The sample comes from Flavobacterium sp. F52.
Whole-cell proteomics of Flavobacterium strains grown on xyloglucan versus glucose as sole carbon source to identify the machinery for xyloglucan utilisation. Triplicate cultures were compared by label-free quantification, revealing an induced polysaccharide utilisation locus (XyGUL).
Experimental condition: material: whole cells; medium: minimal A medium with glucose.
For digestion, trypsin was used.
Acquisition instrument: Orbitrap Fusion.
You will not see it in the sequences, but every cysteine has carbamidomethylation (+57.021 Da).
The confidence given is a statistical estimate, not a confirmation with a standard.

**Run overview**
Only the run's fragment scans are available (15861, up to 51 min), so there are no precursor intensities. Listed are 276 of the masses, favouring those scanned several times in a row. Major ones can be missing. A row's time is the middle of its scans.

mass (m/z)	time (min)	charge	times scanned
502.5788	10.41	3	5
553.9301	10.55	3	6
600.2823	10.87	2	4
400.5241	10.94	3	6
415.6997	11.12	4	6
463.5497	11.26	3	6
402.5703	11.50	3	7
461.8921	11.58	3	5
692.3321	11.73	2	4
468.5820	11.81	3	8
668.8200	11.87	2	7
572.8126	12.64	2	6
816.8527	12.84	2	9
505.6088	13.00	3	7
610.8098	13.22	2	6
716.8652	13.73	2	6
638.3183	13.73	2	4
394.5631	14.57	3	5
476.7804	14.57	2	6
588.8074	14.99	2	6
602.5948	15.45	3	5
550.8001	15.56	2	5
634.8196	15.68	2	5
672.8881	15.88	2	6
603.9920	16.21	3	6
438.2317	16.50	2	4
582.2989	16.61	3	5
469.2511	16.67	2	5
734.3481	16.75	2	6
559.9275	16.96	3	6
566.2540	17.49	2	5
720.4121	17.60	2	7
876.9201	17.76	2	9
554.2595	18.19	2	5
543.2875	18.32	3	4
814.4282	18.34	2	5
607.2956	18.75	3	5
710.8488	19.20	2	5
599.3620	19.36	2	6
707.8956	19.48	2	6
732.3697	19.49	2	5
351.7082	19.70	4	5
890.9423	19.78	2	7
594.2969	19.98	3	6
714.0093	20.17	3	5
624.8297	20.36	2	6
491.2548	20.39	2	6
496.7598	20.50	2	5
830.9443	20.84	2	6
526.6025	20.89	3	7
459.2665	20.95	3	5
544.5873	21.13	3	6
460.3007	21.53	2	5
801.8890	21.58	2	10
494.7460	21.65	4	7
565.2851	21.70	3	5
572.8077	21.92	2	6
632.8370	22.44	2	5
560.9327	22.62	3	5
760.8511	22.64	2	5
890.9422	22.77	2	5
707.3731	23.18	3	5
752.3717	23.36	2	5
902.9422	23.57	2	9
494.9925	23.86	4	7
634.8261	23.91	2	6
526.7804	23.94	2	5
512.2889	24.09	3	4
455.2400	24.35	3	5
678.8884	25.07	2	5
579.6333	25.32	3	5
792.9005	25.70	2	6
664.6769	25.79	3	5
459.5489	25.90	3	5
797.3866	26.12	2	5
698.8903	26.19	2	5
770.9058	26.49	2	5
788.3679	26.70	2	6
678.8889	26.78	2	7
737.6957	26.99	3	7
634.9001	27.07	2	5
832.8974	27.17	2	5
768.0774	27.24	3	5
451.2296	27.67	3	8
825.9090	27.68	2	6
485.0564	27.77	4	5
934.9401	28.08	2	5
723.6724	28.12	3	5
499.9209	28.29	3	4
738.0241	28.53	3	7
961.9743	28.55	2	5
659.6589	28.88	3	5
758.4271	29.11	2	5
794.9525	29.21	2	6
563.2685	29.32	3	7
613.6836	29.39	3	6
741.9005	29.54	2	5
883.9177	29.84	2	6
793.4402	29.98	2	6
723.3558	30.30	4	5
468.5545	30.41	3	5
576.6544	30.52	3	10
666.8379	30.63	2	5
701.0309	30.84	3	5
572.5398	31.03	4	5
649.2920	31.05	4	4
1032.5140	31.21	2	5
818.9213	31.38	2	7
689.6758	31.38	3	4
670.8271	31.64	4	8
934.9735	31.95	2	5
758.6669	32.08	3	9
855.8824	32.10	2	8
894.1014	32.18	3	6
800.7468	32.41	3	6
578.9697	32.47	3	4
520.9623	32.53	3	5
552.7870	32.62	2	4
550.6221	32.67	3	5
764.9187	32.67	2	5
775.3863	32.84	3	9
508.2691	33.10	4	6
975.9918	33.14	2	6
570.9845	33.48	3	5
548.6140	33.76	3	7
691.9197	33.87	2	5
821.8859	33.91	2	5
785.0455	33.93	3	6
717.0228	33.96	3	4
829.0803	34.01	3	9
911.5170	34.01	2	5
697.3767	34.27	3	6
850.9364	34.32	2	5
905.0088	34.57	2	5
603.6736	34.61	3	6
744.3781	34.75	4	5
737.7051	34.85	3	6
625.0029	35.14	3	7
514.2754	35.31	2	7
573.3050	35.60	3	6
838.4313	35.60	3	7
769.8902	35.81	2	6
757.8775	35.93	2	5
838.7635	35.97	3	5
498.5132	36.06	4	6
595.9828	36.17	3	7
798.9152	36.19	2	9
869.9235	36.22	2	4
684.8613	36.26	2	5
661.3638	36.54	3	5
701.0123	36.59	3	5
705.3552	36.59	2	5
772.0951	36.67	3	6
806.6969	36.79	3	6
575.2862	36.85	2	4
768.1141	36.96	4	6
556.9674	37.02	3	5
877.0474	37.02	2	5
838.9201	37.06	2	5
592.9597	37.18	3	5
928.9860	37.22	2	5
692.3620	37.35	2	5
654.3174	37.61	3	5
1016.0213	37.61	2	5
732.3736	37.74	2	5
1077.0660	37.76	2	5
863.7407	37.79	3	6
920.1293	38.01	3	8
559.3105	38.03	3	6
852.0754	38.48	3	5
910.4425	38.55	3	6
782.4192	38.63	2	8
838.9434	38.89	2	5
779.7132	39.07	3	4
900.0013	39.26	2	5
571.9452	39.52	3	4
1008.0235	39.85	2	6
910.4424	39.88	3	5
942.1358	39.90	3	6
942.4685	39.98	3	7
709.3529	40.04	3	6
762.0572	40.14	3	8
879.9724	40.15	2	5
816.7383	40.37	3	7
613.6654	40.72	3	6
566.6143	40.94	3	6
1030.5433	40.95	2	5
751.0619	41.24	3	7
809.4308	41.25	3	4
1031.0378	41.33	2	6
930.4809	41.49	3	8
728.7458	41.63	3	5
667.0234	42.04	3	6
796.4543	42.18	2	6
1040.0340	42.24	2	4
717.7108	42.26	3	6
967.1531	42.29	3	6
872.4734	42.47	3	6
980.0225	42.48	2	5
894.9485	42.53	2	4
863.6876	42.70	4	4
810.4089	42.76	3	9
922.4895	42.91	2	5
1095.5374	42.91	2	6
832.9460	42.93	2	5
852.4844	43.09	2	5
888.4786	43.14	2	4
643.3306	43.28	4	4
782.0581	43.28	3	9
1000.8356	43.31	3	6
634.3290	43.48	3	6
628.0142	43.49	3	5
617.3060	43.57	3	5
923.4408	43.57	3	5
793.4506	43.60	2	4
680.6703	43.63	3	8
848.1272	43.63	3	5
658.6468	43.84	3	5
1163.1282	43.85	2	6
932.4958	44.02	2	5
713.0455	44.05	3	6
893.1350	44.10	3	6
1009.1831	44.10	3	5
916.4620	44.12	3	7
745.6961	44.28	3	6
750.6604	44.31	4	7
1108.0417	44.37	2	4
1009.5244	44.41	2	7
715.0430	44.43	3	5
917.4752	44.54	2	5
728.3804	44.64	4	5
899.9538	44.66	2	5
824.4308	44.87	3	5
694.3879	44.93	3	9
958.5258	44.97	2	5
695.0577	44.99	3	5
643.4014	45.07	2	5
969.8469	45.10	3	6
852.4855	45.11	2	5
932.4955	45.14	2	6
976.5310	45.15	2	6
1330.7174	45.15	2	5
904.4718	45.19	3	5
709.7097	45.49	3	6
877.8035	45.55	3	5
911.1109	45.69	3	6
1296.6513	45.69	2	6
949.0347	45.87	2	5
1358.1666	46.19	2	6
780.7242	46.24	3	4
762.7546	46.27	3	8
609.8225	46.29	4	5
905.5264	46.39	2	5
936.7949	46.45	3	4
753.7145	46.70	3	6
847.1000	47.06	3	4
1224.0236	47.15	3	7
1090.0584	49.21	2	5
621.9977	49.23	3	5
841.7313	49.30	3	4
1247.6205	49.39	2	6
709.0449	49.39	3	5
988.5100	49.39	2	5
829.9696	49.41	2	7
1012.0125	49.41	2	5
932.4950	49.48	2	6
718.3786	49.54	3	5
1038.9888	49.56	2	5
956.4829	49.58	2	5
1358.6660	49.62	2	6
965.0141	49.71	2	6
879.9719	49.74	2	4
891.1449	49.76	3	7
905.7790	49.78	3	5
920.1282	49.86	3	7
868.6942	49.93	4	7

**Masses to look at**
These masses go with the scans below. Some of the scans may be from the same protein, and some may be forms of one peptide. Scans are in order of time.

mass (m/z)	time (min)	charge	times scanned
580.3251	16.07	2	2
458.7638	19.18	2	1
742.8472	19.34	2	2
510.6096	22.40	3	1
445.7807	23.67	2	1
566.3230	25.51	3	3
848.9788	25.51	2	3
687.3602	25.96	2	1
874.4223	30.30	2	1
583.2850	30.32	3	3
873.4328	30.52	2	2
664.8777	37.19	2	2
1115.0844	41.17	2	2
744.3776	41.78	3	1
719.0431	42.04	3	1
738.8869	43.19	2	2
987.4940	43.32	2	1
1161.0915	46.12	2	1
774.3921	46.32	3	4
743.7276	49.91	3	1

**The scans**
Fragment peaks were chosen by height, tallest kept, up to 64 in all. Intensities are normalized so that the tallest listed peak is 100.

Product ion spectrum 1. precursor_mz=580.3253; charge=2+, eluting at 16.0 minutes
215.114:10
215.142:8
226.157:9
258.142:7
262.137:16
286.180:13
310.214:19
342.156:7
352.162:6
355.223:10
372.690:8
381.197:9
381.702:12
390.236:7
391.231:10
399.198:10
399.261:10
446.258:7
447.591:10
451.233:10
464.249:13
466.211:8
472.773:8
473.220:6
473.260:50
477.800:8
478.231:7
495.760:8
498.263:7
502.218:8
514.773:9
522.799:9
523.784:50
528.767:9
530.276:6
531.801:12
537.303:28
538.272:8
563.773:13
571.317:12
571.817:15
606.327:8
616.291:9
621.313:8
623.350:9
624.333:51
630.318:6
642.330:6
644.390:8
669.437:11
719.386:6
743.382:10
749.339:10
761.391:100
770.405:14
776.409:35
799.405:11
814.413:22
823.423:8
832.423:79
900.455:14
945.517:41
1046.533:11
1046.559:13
Sequences that fit:
  LTLAHSFKDK: 0.99
Fragment ions: 215.142 is b2 | 262.137 is y2 | 310.214 is b3-H2O | 372.690 is y6-NH3 2+ | 381.197 is y6 2+ | 390.236 is y3 | 399.261 is b4 | 464.249 is y8-H2O 2+ | 473.260 is y8 2+ | 478.231 is int(SFKD) | 498.263 is b9-H2O 2+ | 514.773 is y9-H2O 2+ | 523.784 is y9 2+ | 537.303 is y4 | 571.317 is prec-H2O 2+ | 571.817 is prec-NH3 2+ | 606.327 is y5-H2O | 623.350 is b6 | 624.333 is y5 | 743.382 is y6-H2O | 761.391 is y6 | 770.405 is b7 | 814.413 is y7-H2O | 832.423 is y7 | 945.517 is y8 | 1046.559 is y9

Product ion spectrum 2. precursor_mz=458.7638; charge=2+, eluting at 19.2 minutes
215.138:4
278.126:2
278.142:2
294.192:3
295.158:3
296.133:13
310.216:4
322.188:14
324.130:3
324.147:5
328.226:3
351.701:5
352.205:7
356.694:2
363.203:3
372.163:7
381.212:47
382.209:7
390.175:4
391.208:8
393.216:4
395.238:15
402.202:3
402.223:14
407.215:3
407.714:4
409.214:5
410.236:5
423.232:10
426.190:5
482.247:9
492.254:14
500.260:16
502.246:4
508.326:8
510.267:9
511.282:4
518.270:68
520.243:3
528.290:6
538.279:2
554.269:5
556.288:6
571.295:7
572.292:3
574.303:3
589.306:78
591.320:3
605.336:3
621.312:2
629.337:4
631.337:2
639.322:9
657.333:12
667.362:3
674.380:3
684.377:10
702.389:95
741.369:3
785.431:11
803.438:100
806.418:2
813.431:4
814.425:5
Relative to scan 1, the neutral mass is about 243.12 Da lighter. Recurring here: scan 1's b2. Moved by the same mass, divided by the ion's charge: that scan's y5 to 381.212 (y3 here), y6 to 518.270 (y4 here), y7 to 589.306 (y5 here), y8 to 702.389 (y6 here), y8 2+ to 351.701 (y6 2+ here).
Sequences that fit:
  LTLAHSFK: 0.99
Fragment ions: 215.138 is b2 | 278.126 is int(AHS-H2O) | 295.158 is y5 2+ | 296.133 is int(AHS) | 310.216 is b3-H2O | 322.188 is int(LAH) | 328.226 is b3 | 351.701 is y6 2+ | 363.203 is y3-H2O | 372.163 is int(HSF) | 381.212 is y3 | 393.216 is y7-H2O 2+ | 402.223 is y7 2+ | 423.232 is int(TLAH) | 500.260 is y4-H2O | 518.270 is y4 | 571.295 is y5-H2O | 589.306 is y5 | 605.336 is b6-H2O | 684.377 is y6-H2O | 702.389 is y6 | 785.431 is y7-H2O | 803.438 is y7

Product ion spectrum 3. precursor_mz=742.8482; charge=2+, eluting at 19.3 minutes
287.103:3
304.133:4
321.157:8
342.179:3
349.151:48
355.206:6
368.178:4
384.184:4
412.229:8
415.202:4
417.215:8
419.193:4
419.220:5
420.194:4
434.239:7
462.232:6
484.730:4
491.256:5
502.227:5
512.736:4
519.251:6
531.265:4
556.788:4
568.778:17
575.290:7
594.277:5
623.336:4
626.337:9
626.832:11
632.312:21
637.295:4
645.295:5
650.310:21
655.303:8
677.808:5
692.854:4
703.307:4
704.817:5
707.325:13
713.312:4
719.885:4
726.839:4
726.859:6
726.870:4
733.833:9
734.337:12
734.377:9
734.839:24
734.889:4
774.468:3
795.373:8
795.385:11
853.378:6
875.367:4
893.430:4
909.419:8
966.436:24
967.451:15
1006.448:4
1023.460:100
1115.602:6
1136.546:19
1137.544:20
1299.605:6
Sequences that fit:
  ANYLGGNYGYGHAK: 0.99
Fragment ions: 321.157 is a3 | 349.151 is b3 | 355.206 is y3 | 412.229 is y4 | 434.239 is a4 | 462.232 is b4 | 491.256 is a5 | 502.227 is b5-NH3 | 519.251 is b5 | 568.778 is y11 2+ | 575.290 is y5 | 632.312 is y6 | 650.310 is y12 2+ | 707.325 is y13 2+ | 733.833 is prec-H2O 2+ | 734.337 is prec-NH3 2+ | 795.373 is y7 | 853.378 is b8 | 909.419 is y8 | 966.436 is y9 | 1023.460 is y10 | 1136.546 is y11 | 1137.544 is y11 isotope | 1299.605 is y12

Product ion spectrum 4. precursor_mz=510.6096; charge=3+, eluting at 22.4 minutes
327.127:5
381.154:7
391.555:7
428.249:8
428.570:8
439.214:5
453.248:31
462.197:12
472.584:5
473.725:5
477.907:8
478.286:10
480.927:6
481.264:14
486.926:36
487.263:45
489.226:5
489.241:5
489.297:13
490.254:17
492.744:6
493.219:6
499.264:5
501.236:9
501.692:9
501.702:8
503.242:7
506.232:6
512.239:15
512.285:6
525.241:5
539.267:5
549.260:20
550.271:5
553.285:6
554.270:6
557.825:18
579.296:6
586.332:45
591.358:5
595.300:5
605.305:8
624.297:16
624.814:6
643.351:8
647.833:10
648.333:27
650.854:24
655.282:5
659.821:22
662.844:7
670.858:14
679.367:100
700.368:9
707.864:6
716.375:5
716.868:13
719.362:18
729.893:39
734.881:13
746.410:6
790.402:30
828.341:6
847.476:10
Sequences that fit:
  ATGEGHISSIVFRR: 0.99
Fragment ions: 453.248 is y12 3+ | 478.286 is y3 | 486.926 is y13 3+ | 487.263 is y13 3+ isotope | 489.297 is y8 2+ | 557.825 is y9 2+ | 586.332 is y10 2+ | 650.854 is y11 2+ | 670.858 is y12-NH3 2+ | 679.367 is y12 2+ | 729.893 is y13 2+ | 847.476 is y7-NH3

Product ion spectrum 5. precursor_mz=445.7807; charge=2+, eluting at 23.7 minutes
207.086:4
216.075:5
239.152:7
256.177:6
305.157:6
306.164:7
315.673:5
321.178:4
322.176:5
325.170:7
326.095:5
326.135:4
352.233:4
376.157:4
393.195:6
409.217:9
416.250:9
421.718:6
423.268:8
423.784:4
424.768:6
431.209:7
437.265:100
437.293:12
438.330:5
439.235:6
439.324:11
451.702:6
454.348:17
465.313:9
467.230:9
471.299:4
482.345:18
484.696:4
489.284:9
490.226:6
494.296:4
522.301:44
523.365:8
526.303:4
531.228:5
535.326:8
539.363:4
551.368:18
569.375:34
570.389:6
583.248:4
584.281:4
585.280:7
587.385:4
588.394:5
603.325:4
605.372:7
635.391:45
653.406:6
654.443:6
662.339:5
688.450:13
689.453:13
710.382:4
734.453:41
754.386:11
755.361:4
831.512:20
Sequences that fit:
  RVIISFR: 0.99
Fragment ions: 239.152 is b2-NH3 | 256.177 is b2 | 305.157 is y2-NH3 | 352.233 is b3-NH3 | 409.217 is y3 | 437.265 is prec-NH3 2+ | 454.348 is a4 | 465.313 is b4-NH3 | 482.345 is b4 | 522.301 is y4 | 551.368 is b5-H2O | 569.375 is b5 | 635.391 is y5 | 734.453 is y6

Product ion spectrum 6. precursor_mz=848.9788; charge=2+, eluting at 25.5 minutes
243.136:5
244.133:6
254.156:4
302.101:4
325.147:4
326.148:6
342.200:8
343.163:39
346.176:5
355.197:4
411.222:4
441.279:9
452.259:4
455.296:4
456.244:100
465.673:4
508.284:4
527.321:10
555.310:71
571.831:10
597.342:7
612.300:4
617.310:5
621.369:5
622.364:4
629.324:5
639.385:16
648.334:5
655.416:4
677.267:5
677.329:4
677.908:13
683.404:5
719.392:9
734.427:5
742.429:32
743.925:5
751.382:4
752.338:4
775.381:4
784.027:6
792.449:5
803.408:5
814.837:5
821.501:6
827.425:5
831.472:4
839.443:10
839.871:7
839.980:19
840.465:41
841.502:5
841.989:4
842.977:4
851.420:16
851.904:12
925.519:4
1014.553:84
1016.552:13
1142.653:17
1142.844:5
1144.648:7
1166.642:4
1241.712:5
Sequences that fit:
  NVELVKPSGLELKDR: 0.90
Fragment ions: 325.147 is b3-H2O | 342.200 is int(VEL) | 343.163 is b3 | 355.197 is int(PSGL) | 456.244 is b4 | 527.321 is a5 | 555.310 is b5 | 571.831 is y10 2+ | 621.369 is y11 2+ | 655.416 is a6 | 677.908 is y12 2+ | 683.404 is b6 | 742.429 is y13 2+ | 839.980 is prec-H2O 2+ | 840.465 is prec-NH3 2+ | 1014.553 is y9 | 1142.653 is y10 | 1166.642 is b11 | 1241.712 is y11

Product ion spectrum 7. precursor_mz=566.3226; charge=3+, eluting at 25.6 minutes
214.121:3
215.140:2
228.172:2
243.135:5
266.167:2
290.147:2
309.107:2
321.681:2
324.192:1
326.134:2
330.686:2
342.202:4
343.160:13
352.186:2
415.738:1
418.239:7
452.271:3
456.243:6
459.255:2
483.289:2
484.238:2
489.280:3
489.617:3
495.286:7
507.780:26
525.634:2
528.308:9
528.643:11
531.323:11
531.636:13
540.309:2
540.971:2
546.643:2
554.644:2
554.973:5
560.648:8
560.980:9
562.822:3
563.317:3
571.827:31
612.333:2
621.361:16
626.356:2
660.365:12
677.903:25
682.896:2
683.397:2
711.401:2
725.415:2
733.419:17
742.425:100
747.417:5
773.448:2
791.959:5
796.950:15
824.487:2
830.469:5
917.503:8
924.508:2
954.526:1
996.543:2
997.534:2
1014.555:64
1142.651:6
The same neutral mass as scan 6, in a different charge state and at about the same time. Recurring here: that scan's b3, b4, y9, y10, y10 2+, y11 2+, y12 2+ and y13 2+.
Sequences that fit:
  NVELVKPSGLELKDR: 0.99
Fragment ions: 214.121 is b2 | 215.140 is int(EL-CO) | 243.135 is int(EL) | 266.167 is y4 2+ | 290.147 is y2 | 321.681 is y5-H2O 2+ | 324.192 is int(VEL-H2O) | 326.134 is b3-NH3 | 330.686 is y5 2+ | 342.202 is int(VEL) | 343.160 is b3 | 415.738 is y7 2+ | 418.239 is y3 | 452.271 is y12 3+ | 456.243 is b4 | 459.255 is y8 2+ | 484.238 is int(PSGLE) | 495.286 is y13 3+ | 507.780 is y9 2+ | 528.308 is y14 3+ | 528.643 is y14 3+ isotope | 531.323 is y4 | 560.648 is prec-NH3 3+ | 560.980 is prec-NH3 3+ isotope | 562.822 is y10-H2O 2+ | 563.317 is y10-NH3 2+ | 571.827 is y10 2+ | 621.361 is y11 2+ | 660.365 is y5 | 677.903 is y12 2+ | 733.419 is y13-H2O 2+ | 742.425 is y13 2+ | 773.448 is y6 | 791.959 is y14 2+ | 830.469 is y7 | 917.503 is y8 | 924.508 is b9 | 996.543 is y9-H2O | 997.534 is y9-NH3 | 1014.555 is y9 | 1142.651 is y10

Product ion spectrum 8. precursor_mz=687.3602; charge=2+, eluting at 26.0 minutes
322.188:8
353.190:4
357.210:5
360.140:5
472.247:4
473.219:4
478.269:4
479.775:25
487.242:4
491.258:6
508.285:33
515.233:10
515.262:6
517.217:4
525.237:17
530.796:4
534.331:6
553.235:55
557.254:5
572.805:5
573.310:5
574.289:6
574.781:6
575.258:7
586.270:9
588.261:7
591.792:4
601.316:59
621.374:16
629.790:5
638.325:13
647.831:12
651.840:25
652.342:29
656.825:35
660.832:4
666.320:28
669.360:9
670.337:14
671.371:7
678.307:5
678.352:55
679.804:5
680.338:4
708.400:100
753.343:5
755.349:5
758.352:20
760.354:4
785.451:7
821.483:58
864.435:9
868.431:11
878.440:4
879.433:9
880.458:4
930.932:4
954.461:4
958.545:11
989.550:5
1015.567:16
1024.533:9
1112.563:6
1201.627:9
Relative to scan 4, the neutral mass is about 156.10 Da lighter. Moved by the same mass, divided by the ion's charge: scan 4's y3 to 322.188 (y2 here), y9 2+ to 479.775 (y8 2+ here), y10 2+ to 508.285 (y9 2+ here), y11 2+ to 572.805 (y10 2+ here), y12 2+ to 601.316 (y11 2+ here).
Sequences that fit:
  ATGEGHISSIVFR: 0.99
Fragment ions: 322.188 is y2 | 479.775 is y8 2+ | 508.285 is y9 2+ | 525.237 is a6 | 534.331 is y4 | 553.235 is b6 | 572.805 is y10 2+ | 573.310 is y10 2+ isotope | 601.316 is y11 2+ | 621.374 is y5 | 638.325 is a7 | 651.840 is y12 2+ | 652.342 is y12 2+ isotope | 666.320 is b7 | 678.352 is prec-H2O 2+ | 708.400 is y6 | 753.343 is b8 | 821.483 is y7 | 958.545 is y8 | 1015.567 is y9 | 1201.627 is y11
Probably co-isolated: AKAETGLLMGTEVATAAHCK, charge 3, m/z 687.02; its peaks: 515.233 is y4 | 586.270 is y5 | 671.371 is b7 | 758.352 is y7

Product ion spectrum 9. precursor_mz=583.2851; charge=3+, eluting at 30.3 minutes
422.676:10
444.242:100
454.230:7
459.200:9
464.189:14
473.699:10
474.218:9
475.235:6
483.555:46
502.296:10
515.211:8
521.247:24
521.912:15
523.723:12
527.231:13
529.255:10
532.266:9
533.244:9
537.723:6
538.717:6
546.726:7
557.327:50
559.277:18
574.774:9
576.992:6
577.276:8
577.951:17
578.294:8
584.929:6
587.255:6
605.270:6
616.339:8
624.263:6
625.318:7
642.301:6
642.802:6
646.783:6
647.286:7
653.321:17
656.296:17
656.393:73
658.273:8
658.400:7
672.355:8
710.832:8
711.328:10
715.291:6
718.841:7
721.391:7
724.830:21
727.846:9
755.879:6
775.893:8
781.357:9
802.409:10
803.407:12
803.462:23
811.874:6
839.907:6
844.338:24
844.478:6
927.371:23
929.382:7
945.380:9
Sequences that fit:
  FNHQMGETFVLPEAK: 0.99
Fragment ions: 422.676 is b7 2+ | 444.242 is y4 | 464.189 is b8-H2O 2+ | 527.231 is b4 | 537.723 is b9-H2O 2+ | 546.726 is b9 2+ | 557.327 is y5 | 577.276 is prec-H2O 3+ | 587.255 is b10-H2O 2+ | 656.393 is y6 | 658.273 is b5 | 715.291 is b6 | 803.462 is y7 | 844.338 is b7 | 927.371 is b8-H2O | 945.380 is b8

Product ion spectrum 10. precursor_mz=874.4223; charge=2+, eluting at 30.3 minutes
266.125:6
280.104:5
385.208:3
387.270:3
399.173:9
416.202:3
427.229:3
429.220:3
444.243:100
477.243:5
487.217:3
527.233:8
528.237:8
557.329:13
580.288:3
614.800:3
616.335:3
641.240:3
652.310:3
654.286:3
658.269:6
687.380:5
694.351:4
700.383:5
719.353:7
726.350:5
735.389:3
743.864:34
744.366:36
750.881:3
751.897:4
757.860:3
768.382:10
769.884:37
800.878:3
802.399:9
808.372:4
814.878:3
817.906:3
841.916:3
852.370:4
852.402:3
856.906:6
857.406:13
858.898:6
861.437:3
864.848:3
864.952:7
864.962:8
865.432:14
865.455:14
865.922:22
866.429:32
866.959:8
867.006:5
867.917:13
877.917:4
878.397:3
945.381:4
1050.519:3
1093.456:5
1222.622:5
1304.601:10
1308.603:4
The same neutral mass as scan 9, in a different charge state and at about the same time. The peaks in common include scan 9's b4, b5, b8, y4 and y5.
Sequences that fit:
  FNHQMGETFVLPEAK: 0.99
Fragment ions: 399.173 is b3 | 444.243 is y4 | 527.233 is b4 | 557.329 is y5 | 641.240 is b5-NH3 | 658.269 is b5 | 743.864 is y13 2+ | 744.366 is y13 2+ isotope | 800.878 is y14 2+ | 865.432 is prec-H2O 2+ | 865.922 is prec-NH3 2+ | 866.429 is prec-NH3 2+ isotope | 945.381 is b8 | 1304.601 is b11

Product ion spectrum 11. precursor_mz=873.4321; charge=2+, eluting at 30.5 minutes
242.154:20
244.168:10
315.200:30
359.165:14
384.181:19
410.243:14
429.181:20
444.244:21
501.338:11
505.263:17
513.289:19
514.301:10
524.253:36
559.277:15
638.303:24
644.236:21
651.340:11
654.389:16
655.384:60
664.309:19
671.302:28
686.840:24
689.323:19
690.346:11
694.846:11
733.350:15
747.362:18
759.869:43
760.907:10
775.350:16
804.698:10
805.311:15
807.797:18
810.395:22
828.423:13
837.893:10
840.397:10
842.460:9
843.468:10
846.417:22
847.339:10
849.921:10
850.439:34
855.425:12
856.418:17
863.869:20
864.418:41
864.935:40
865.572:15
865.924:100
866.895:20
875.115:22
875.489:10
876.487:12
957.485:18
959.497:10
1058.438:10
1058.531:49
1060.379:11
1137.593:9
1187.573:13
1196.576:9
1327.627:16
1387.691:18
Sequences that fit:
  QVMSIETDSTPLEAPK: 0.99
Fragment ions: 244.168 is y2 | 315.200 is y3 | 429.181 is b4-NH3 | 444.244 is y4 | 654.389 is y6 | 671.302 is b6-NH3 | 759.869 is y14 2+ | 842.460 is y8 | 864.418 is prec-H2O 2+ | 957.485 is y9 | 1058.531 is y10 | 1187.573 is y11 | 1387.691 is y13

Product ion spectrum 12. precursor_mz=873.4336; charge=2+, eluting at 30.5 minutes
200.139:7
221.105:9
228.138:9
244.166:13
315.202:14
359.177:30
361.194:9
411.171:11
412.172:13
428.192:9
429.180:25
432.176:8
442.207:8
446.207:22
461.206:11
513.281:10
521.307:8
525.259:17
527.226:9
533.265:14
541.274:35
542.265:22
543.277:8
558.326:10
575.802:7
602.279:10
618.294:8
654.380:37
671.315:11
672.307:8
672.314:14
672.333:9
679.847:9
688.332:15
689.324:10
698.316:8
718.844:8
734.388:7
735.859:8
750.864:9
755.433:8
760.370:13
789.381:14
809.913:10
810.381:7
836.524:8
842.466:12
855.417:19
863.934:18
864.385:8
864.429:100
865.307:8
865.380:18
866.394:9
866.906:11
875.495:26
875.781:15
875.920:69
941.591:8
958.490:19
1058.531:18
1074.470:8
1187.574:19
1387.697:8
The same precursor as scan 11 and at about the same time. The peaks in common include that scan's y2, y3, y6, y8, y10, y11 and y13.
Sequences that fit:
  QVMSIETDSTPLEAPK: 0.99
Fragment ions: 200.139 is a2 | 228.138 is b2 | 244.166 is y2 | 315.202 is y3 | 359.177 is b3 | 428.192 is b4-H2O | 429.180 is b4-NH3 | 446.207 is b4 | 461.206 is int(MSIE) | 541.274 is b5-H2O | 542.265 is b5-NH3 | 654.380 is y6 | 671.315 is b6-NH3 | 688.332 is b6 | 750.864 is y14-H2O 2+ | 755.433 is y7 | 789.381 is b7 | 842.466 is y8 | 864.429 is prec-H2O 2+ | 1058.531 is y10 | 1074.470 is b10-H2O | 1187.574 is y11 | 1387.697 is y13

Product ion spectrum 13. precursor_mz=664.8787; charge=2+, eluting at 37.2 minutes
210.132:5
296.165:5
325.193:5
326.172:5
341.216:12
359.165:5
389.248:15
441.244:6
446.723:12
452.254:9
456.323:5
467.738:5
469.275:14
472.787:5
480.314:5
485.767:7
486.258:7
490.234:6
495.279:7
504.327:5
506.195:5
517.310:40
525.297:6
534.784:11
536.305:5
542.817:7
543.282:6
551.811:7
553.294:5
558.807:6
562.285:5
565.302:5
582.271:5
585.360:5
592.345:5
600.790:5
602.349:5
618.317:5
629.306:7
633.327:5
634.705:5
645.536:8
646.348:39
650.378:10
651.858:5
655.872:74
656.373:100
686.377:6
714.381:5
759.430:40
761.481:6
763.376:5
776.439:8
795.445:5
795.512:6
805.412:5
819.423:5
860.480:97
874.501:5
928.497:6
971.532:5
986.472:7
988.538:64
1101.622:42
Sequences that fit:
  QVLQTLEQTLR: 0.99
Fragment ions: 341.216 is b3 | 389.248 is y3 | 469.275 is b4 | 485.767 is y8-H2O 2+ | 486.258 is y8-NH3 2+ | 517.310 is y4 | 553.294 is b5-NH3 | 646.348 is y5 | 655.872 is prec-H2O 2+ | 656.373 is prec-H2O 2+ isotope | 759.430 is y6 | 860.480 is y7 | 988.538 is y8 | 1101.622 is y9

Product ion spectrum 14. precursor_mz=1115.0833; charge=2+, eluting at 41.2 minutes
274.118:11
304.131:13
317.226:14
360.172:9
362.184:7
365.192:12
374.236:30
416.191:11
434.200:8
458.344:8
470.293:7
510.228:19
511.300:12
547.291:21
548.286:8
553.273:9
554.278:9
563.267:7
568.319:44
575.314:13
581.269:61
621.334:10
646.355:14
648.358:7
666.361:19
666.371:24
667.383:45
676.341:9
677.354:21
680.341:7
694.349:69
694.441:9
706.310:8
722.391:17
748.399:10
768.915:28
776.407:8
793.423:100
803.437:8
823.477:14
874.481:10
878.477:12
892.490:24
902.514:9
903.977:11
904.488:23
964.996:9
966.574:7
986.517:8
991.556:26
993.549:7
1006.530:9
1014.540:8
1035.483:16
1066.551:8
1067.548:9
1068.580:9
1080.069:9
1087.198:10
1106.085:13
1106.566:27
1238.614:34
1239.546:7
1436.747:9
Sequences that fit:
  AFGFSAIVVVGDENGVVGHGLGK: 0.99
Fragment ions: 365.192 is int(GHGL) | 374.236 is y4 | 510.228 is b5 | 511.300 is y5 | 553.273 is a6 | 563.267 is b6-H2O | 568.319 is y6 | 581.269 is b6 | 666.361 is a7 | 667.383 is y7 | 676.341 is b7-H2O | 694.349 is b7 | 793.423 is b8 | 823.477 is y9 | 874.481 is b9-H2O | 892.490 is b9 | 903.977 is y19 2+ | 991.556 is b10 | 1066.551 is y11 | 1067.548 is y11 isotope | 1106.085 is prec-H2O 2+ | 1106.566 is prec-NH3 2+ | 1238.614 is y13 | 1436.747 is y15

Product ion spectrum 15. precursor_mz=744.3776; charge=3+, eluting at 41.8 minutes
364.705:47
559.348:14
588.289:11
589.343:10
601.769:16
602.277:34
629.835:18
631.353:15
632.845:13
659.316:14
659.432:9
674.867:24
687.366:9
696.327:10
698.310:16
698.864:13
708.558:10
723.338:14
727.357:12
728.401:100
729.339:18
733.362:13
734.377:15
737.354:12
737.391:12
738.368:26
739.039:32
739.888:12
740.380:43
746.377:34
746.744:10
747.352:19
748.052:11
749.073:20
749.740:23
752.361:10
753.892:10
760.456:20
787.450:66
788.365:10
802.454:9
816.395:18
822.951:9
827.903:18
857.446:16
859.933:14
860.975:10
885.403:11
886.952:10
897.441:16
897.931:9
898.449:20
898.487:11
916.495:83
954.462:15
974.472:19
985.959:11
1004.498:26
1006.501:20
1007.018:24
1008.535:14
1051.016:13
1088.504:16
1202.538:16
Sequences that fit:
  EKYNYYINNLEEVDALLK: 0.90
Fragment ions: 559.348 is y5 | 601.769 is b9 2+ | 698.310 is b5 | 738.368 is prec-H2O 3+ | 787.450 is y7 | 827.903 is b13-H2O 2+ | 885.403 is b14-H2O 2+ | 897.441 is y15-NH3 2+ | 898.487 is y8-H2O | 916.495 is y8 | 974.472 is b7 | 1088.504 is b8 | 1202.538 is b9

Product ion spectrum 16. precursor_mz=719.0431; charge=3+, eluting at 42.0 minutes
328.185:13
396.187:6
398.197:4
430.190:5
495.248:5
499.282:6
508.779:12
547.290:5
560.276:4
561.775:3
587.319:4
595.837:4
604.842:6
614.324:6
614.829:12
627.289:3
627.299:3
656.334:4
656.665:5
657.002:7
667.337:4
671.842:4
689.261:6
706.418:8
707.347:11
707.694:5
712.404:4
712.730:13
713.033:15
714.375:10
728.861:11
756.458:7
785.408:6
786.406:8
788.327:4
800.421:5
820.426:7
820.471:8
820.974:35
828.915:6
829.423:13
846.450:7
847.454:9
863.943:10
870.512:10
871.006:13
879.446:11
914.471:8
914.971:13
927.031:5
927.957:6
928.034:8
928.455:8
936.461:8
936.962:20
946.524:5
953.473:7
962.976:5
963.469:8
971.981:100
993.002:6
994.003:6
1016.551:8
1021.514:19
Sequences that fit:
  IVDTEDEVVDVLDKFYKK: 0.60
  another sequence or form: 0.40
Fragment ions: 328.185 is b3 | 713.033 is prec-H2O 3+ | 863.943 is y14 2+ | 914.471 is y15 2+ | 914.971 is y15 2+ isotope | 962.976 is y16-H2O 2+ | 963.469 is y16-NH3 2+ | 971.981 is y16 2+ | 1021.514 is y17 2+

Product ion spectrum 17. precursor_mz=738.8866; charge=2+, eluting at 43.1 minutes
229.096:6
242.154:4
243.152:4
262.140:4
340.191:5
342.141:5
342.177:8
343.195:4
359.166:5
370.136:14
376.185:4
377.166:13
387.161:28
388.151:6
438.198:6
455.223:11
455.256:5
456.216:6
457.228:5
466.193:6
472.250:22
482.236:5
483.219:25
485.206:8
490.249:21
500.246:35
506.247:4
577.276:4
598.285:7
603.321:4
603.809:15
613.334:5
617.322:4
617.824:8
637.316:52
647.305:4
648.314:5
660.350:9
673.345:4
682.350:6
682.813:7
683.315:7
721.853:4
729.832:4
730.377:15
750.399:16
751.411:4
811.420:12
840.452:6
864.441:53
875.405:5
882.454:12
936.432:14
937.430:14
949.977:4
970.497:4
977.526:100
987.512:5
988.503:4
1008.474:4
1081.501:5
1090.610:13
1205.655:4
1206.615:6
Sequences that fit:
  SANNIINIFLDDK: 0.99
Fragment ions: 262.140 is y2 | 342.177 is int(NNI) | 359.166 is a4 | 370.136 is b4-NH3 | 376.185 is int(FLD) | 377.166 is y3 | 387.161 is b4 | 455.256 is int(NNII) | 472.250 is a5 | 482.236 is b5-H2O | 483.219 is b5-NH3 | 490.249 is y4 | 500.246 is b5 | 613.334 is b6 | 637.316 is y5 | 730.377 is prec-NH3 2+ | 750.399 is y6 | 840.452 is b8 | 864.441 is y7 | 970.497 is b9-NH3 | 977.526 is y8 | 987.512 is b9 | 1090.610 is y9

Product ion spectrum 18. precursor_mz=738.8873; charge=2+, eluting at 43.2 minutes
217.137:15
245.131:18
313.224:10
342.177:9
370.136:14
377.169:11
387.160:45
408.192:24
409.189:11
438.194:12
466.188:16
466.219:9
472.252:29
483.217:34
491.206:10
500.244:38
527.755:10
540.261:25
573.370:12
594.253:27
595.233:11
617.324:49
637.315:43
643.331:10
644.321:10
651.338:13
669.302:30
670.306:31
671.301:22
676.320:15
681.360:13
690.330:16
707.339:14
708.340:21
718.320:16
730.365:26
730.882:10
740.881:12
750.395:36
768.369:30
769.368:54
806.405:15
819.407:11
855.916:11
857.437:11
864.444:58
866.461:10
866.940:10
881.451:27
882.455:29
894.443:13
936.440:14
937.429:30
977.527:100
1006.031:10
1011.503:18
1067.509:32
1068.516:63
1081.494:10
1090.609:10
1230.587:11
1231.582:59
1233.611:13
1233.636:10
Same precursor as scan 17 and at about the same time. Shared peaks include that scan's b4, b5, y3, y5, y6, y7, y8 and y9.
Sequences that fit:
  SANNIINIFLDDK: 0.99
Fragment ions: 342.177 is int(NNI) | 370.136 is b4-NH3 | 377.169 is y3 | 387.160 is b4 | 472.252 is a5 | 483.217 is b5-NH3 | 500.244 is b5 | 637.315 is y5 | 651.338 is y11-NH3 2+ | 730.365 is prec-NH3 2+ | 750.395 is y6 | 864.444 is y7 | 977.527 is y8 | 1090.609 is y9

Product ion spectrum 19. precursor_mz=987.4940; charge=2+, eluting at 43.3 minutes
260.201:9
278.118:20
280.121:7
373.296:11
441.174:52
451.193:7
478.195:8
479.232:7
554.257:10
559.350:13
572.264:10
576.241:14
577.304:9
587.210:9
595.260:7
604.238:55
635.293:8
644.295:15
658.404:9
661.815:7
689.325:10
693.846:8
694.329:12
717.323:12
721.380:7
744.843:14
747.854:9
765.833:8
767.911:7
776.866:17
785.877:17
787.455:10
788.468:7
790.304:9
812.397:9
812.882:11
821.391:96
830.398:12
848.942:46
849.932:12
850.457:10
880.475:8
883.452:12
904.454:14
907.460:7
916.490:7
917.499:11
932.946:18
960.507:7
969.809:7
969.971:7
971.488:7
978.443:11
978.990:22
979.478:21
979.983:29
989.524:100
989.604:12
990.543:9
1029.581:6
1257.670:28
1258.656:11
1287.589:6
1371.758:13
Against scan 15, this peptide measures about 257.14 Da lighter. Recurring here: that scan's y5, y7 and y8. Moved by the same mass: that scan's b5 to 441.174 (b3 here), b7 to 717.323 (b5 here).
Sequences that fit:
  YNYYINNLEEVDALLK: 0.99
Fragment ions: 260.201 is y2 | 278.118 is b2 | 441.174 is b3 | 554.257 is int(NYYI) | 559.350 is y5 | 576.241 is a4 | 587.210 is b4-NH3 | 604.238 is b4 | 658.404 is y6 | 689.325 is a5 | 717.323 is b5 | 787.455 is y7 | 848.942 is y14 2+ | 916.490 is y8 | 978.990 is prec-NH3 2+ | 1029.581 is y9 | 1257.670 is y11

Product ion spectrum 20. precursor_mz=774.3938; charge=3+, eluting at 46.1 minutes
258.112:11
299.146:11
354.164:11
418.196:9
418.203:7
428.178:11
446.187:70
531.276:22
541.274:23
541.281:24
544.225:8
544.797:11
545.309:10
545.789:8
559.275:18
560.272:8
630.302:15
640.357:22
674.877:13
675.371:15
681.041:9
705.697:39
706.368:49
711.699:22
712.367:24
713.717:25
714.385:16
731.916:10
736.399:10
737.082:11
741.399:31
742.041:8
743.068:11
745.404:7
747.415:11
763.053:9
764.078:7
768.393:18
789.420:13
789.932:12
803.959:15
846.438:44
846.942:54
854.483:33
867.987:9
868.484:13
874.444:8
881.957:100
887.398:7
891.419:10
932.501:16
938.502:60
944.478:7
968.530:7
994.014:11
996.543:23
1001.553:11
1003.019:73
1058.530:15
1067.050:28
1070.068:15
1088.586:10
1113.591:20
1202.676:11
Sequences that fit:
  STQEIADDLFLSFLTVQTHR: 0.99
Fragment ions: 418.196 is a4 | 428.178 is b4-H2O | 446.187 is b4 | 531.276 is a5 | 541.281 is y4 | 544.797 is y9 2+ | 559.275 is b5 | 630.302 is b6 | 640.357 is y5 | 674.877 is y11 2+ | 711.699 is y18 3+ | 741.399 is y6 | 768.393 is prec-H2O 3+ | 846.438 is y14 2+ | 846.942 is y14 2+ isotope | 854.483 is y7 | 881.957 is y15 2+ | 938.502 is y16 2+ | 994.014 is y17-H2O 2+ | 1001.553 is y8 | 1003.019 is y17 2+ | 1058.530 is y18-NH3 2+ | 1067.050 is y18 2+ | 1088.586 is y9

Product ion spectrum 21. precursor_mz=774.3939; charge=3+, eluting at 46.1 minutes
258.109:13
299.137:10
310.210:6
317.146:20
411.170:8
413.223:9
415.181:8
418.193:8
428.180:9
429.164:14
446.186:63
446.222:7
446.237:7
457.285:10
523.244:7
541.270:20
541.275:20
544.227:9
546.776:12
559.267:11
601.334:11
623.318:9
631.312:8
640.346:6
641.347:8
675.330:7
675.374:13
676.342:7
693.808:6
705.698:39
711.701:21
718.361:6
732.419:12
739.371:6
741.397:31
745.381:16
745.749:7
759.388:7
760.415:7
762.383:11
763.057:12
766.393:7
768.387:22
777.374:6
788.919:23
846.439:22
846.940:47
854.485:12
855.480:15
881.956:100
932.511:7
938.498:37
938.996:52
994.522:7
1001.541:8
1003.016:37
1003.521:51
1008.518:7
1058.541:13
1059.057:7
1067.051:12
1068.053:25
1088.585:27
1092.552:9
The same precursor as scan 20 and at about the same time. Shared peaks include scan 20's y8, y9, y14 2+, y15 2+, y16 2+, y17 2+, y18 2+ and y18 3+.
Sequences that fit:
  STQEIADDLFLSFLTVQTHR: 0.99
Fragment ions: 258.109 is int(QE) | 299.137 is b3-H2O | 317.146 is b3 | 413.223 is y3 | 415.181 is int(IADD) | 418.193 is a4 | 428.180 is b4-H2O | 429.164 is b4-NH3 | 446.186 is b4 | 541.270 is b5-H2O | 541.275 is y4 | 559.267 is b5 | 601.334 is y10 2+ | 623.318 is y5-NH3 | 640.346 is y5 | 711.701 is y18 3+ | 741.397 is y6 | 745.381 is y19 3+ | 768.387 is prec-H2O 3+ | 788.919 is y13 2+ | 846.439 is y14 2+ | 854.485 is y7 | 881.956 is y15 2+ | 938.498 is y16 2+ | 938.996 is y16 2+ isotope | 994.522 is y17-NH3 2+ | 1001.541 is y8 | 1003.016 is y17 2+ | 1003.521 is y17 2+ isotope | 1058.541 is y18-NH3 2+ | 1067.051 is y18 2+ | 1088.585 is y9

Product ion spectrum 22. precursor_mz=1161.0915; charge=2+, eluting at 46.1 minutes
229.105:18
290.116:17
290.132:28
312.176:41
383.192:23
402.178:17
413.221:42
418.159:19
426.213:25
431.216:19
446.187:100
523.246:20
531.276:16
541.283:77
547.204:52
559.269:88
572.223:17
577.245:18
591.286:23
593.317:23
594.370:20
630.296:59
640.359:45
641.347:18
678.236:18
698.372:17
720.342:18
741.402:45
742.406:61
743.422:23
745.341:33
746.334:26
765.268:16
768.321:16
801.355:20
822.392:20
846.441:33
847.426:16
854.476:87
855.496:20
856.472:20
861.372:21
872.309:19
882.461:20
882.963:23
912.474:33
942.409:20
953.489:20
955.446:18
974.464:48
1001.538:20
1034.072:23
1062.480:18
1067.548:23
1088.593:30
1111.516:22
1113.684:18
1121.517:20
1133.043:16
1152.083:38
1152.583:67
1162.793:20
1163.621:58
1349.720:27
The same neutral mass as scan 21, in a different charge state and at about the same time. Recurring here: that scan's y3, y4, y5, y6, y7, y8, y9 and y14 2+.
Sequences that fit:
  STQEIADDLFLSFLTVQTHR: 0.99
Fragment ions: 312.176 is y2 | 413.221 is y3 | 446.187 is b4 | 531.276 is a5 | 541.283 is y4 | 559.269 is b5 | 640.359 is y5 | 741.402 is y6 | 745.341 is b7 | 846.441 is y14 2+ | 854.476 is y7 | 955.446 is b9-H2O | 1001.538 is y8 | 1088.593 is y9 | 1152.083 is prec-H2O 2+ | 1152.583 is prec-NH3 2+

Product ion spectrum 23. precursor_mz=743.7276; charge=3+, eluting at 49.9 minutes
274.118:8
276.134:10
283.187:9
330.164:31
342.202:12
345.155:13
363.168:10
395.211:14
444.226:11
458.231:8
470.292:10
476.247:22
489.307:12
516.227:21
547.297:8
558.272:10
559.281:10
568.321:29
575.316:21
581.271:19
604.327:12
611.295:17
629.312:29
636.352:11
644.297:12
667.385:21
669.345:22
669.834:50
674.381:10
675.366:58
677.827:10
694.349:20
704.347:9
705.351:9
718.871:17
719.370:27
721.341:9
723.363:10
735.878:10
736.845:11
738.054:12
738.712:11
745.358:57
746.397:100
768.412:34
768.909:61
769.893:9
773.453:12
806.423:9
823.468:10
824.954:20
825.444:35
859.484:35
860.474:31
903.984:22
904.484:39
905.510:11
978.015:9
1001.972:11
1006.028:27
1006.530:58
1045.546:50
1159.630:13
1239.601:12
The same neutral mass as scan 14, at another charge, but 9 min later. Shared peaks include that scan's b6, b7, y6, y7, y9 and y19 2+.
Sequences that fit:
  AFGFSAIVVVGDENGVVGHGLGK: 0.99
Fragment ions: 276.134 is b3 | 363.168 is int(GFSA) | 568.321 is y6 | 581.271 is b6 | 611.295 is y13-NH3 2+ | 667.385 is y7 | 669.345 is y14 2+ | 694.349 is b7 | 718.871 is y15 2+ | 719.370 is y15 2+ isotope | 738.054 is prec-NH3 3+ | 768.412 is y16 2+ | 768.909 is y16 2+ isotope | 823.468 is y9 | 824.954 is y17 2+ | 860.474 is y18 2+ | 903.984 is y19 2+ | 904.484 is y19 2+ isotope | 1006.028 is y21 2+ | 1006.530 is y21 2+ isotope
Probably co-isolated: SELIDAIAADAGITK, charge 2, m/z 744.39; its peaks: 330.164 is b3 | 558.272 is b5 | 604.327 is y6 | 629.312 is b6 | 675.366 is y7 | 859.484 is y9 | 1045.546 is y11

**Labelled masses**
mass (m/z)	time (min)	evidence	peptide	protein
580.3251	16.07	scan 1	LTLAHSFKDK	Tryptophan--tRNA ligase (A0ABY0LCV8)
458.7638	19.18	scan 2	LTLAHSFK	Tryptophan--tRNA ligase (A0ABY0LCV8)
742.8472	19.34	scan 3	ANYLGGNYGYGHAK	Tryptophan--tRNA ligase (A0ABY0LCV8)
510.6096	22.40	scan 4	ATGEGHISSIVFRR	PH1107-like glycosidase (A0A444W1E5)
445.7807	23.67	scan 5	RVIISFR	PH1107-like glycosidase (A0A444W1E5)
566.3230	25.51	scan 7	NVELVKPSGLELKDR	rpsE
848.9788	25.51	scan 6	NVELVKPSGLELKDR	rpsE
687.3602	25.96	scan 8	ATGEGHISSIVFR	PH1107-like glycosidase (A0A444W1E5)
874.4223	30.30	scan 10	FNHQMGETFVLPEAK	Tryptophan--tRNA ligase (A0ABY0LCV8)
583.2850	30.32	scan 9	FNHQMGETFVLPEAK	Tryptophan--tRNA ligase (A0ABY0LCV8)
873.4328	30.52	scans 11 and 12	QVMSIETDSTPLEAPK	Tryptophan--tRNA ligase (A0ABY0LCV8)
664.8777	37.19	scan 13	QVLQTLEQTLR	PH1107-like glycosidase (A0A444W1E5)
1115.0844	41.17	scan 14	AFGFSAIVVVGDENGVVGHGLGK	rpsE
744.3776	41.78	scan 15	EKYNYYINNLEEVDALLK	Tryptophan--tRNA ligase (A0ABY0LCV8)
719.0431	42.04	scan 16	IVDTEDEVVDVLDKFYKK (uncertain)	-
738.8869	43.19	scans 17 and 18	SANNIINIFLDDK	Tryptophan--tRNA ligase (A0ABY0LCV8)
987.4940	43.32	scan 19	YNYYINNLEEVDALLK	Tryptophan--tRNA ligase (A0ABY0LCV8)
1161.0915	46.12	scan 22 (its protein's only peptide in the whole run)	STQEIADDLFLSFLTVQTHR	vraR (rests on one peptide)
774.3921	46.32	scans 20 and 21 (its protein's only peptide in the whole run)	STQEIADDLFLSFLTVQTHR	vraR (rests on one peptide)
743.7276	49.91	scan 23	AFGFSAIVVVGDENGVVGHGLGK	rpsE

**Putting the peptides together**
- Scans 1, 2, 3, 9, 10, 11, 12, 15, 17, 18 and 19: 8 peptides of Tryptophan--tRNA ligase (SAMN02927916_0918, A0ABY0LCV8, Flavobacterium anhuiense). These scans cover residues 123-132, 182-196, 215-227, 232-247, 272-285 and 301-318 of its 343 residues.
- Scans 4, 5, 8 and 13: 4 peptides of PH1107-like glycosidase (NU08_1302, A0A444W1E5, Flavobacterium anhuiense). These scans cover residues 45-55 and 132-152 of its 488 residues.
- Scans 6, 7, 14 and 23: 2 peptides of Small ribosomal subunit protein uS5 (rpsE, A0A1G5J8Z3, Flavobacterium anhuiense). These scans cover residues 6-20 and 36-58 of its 173 residues.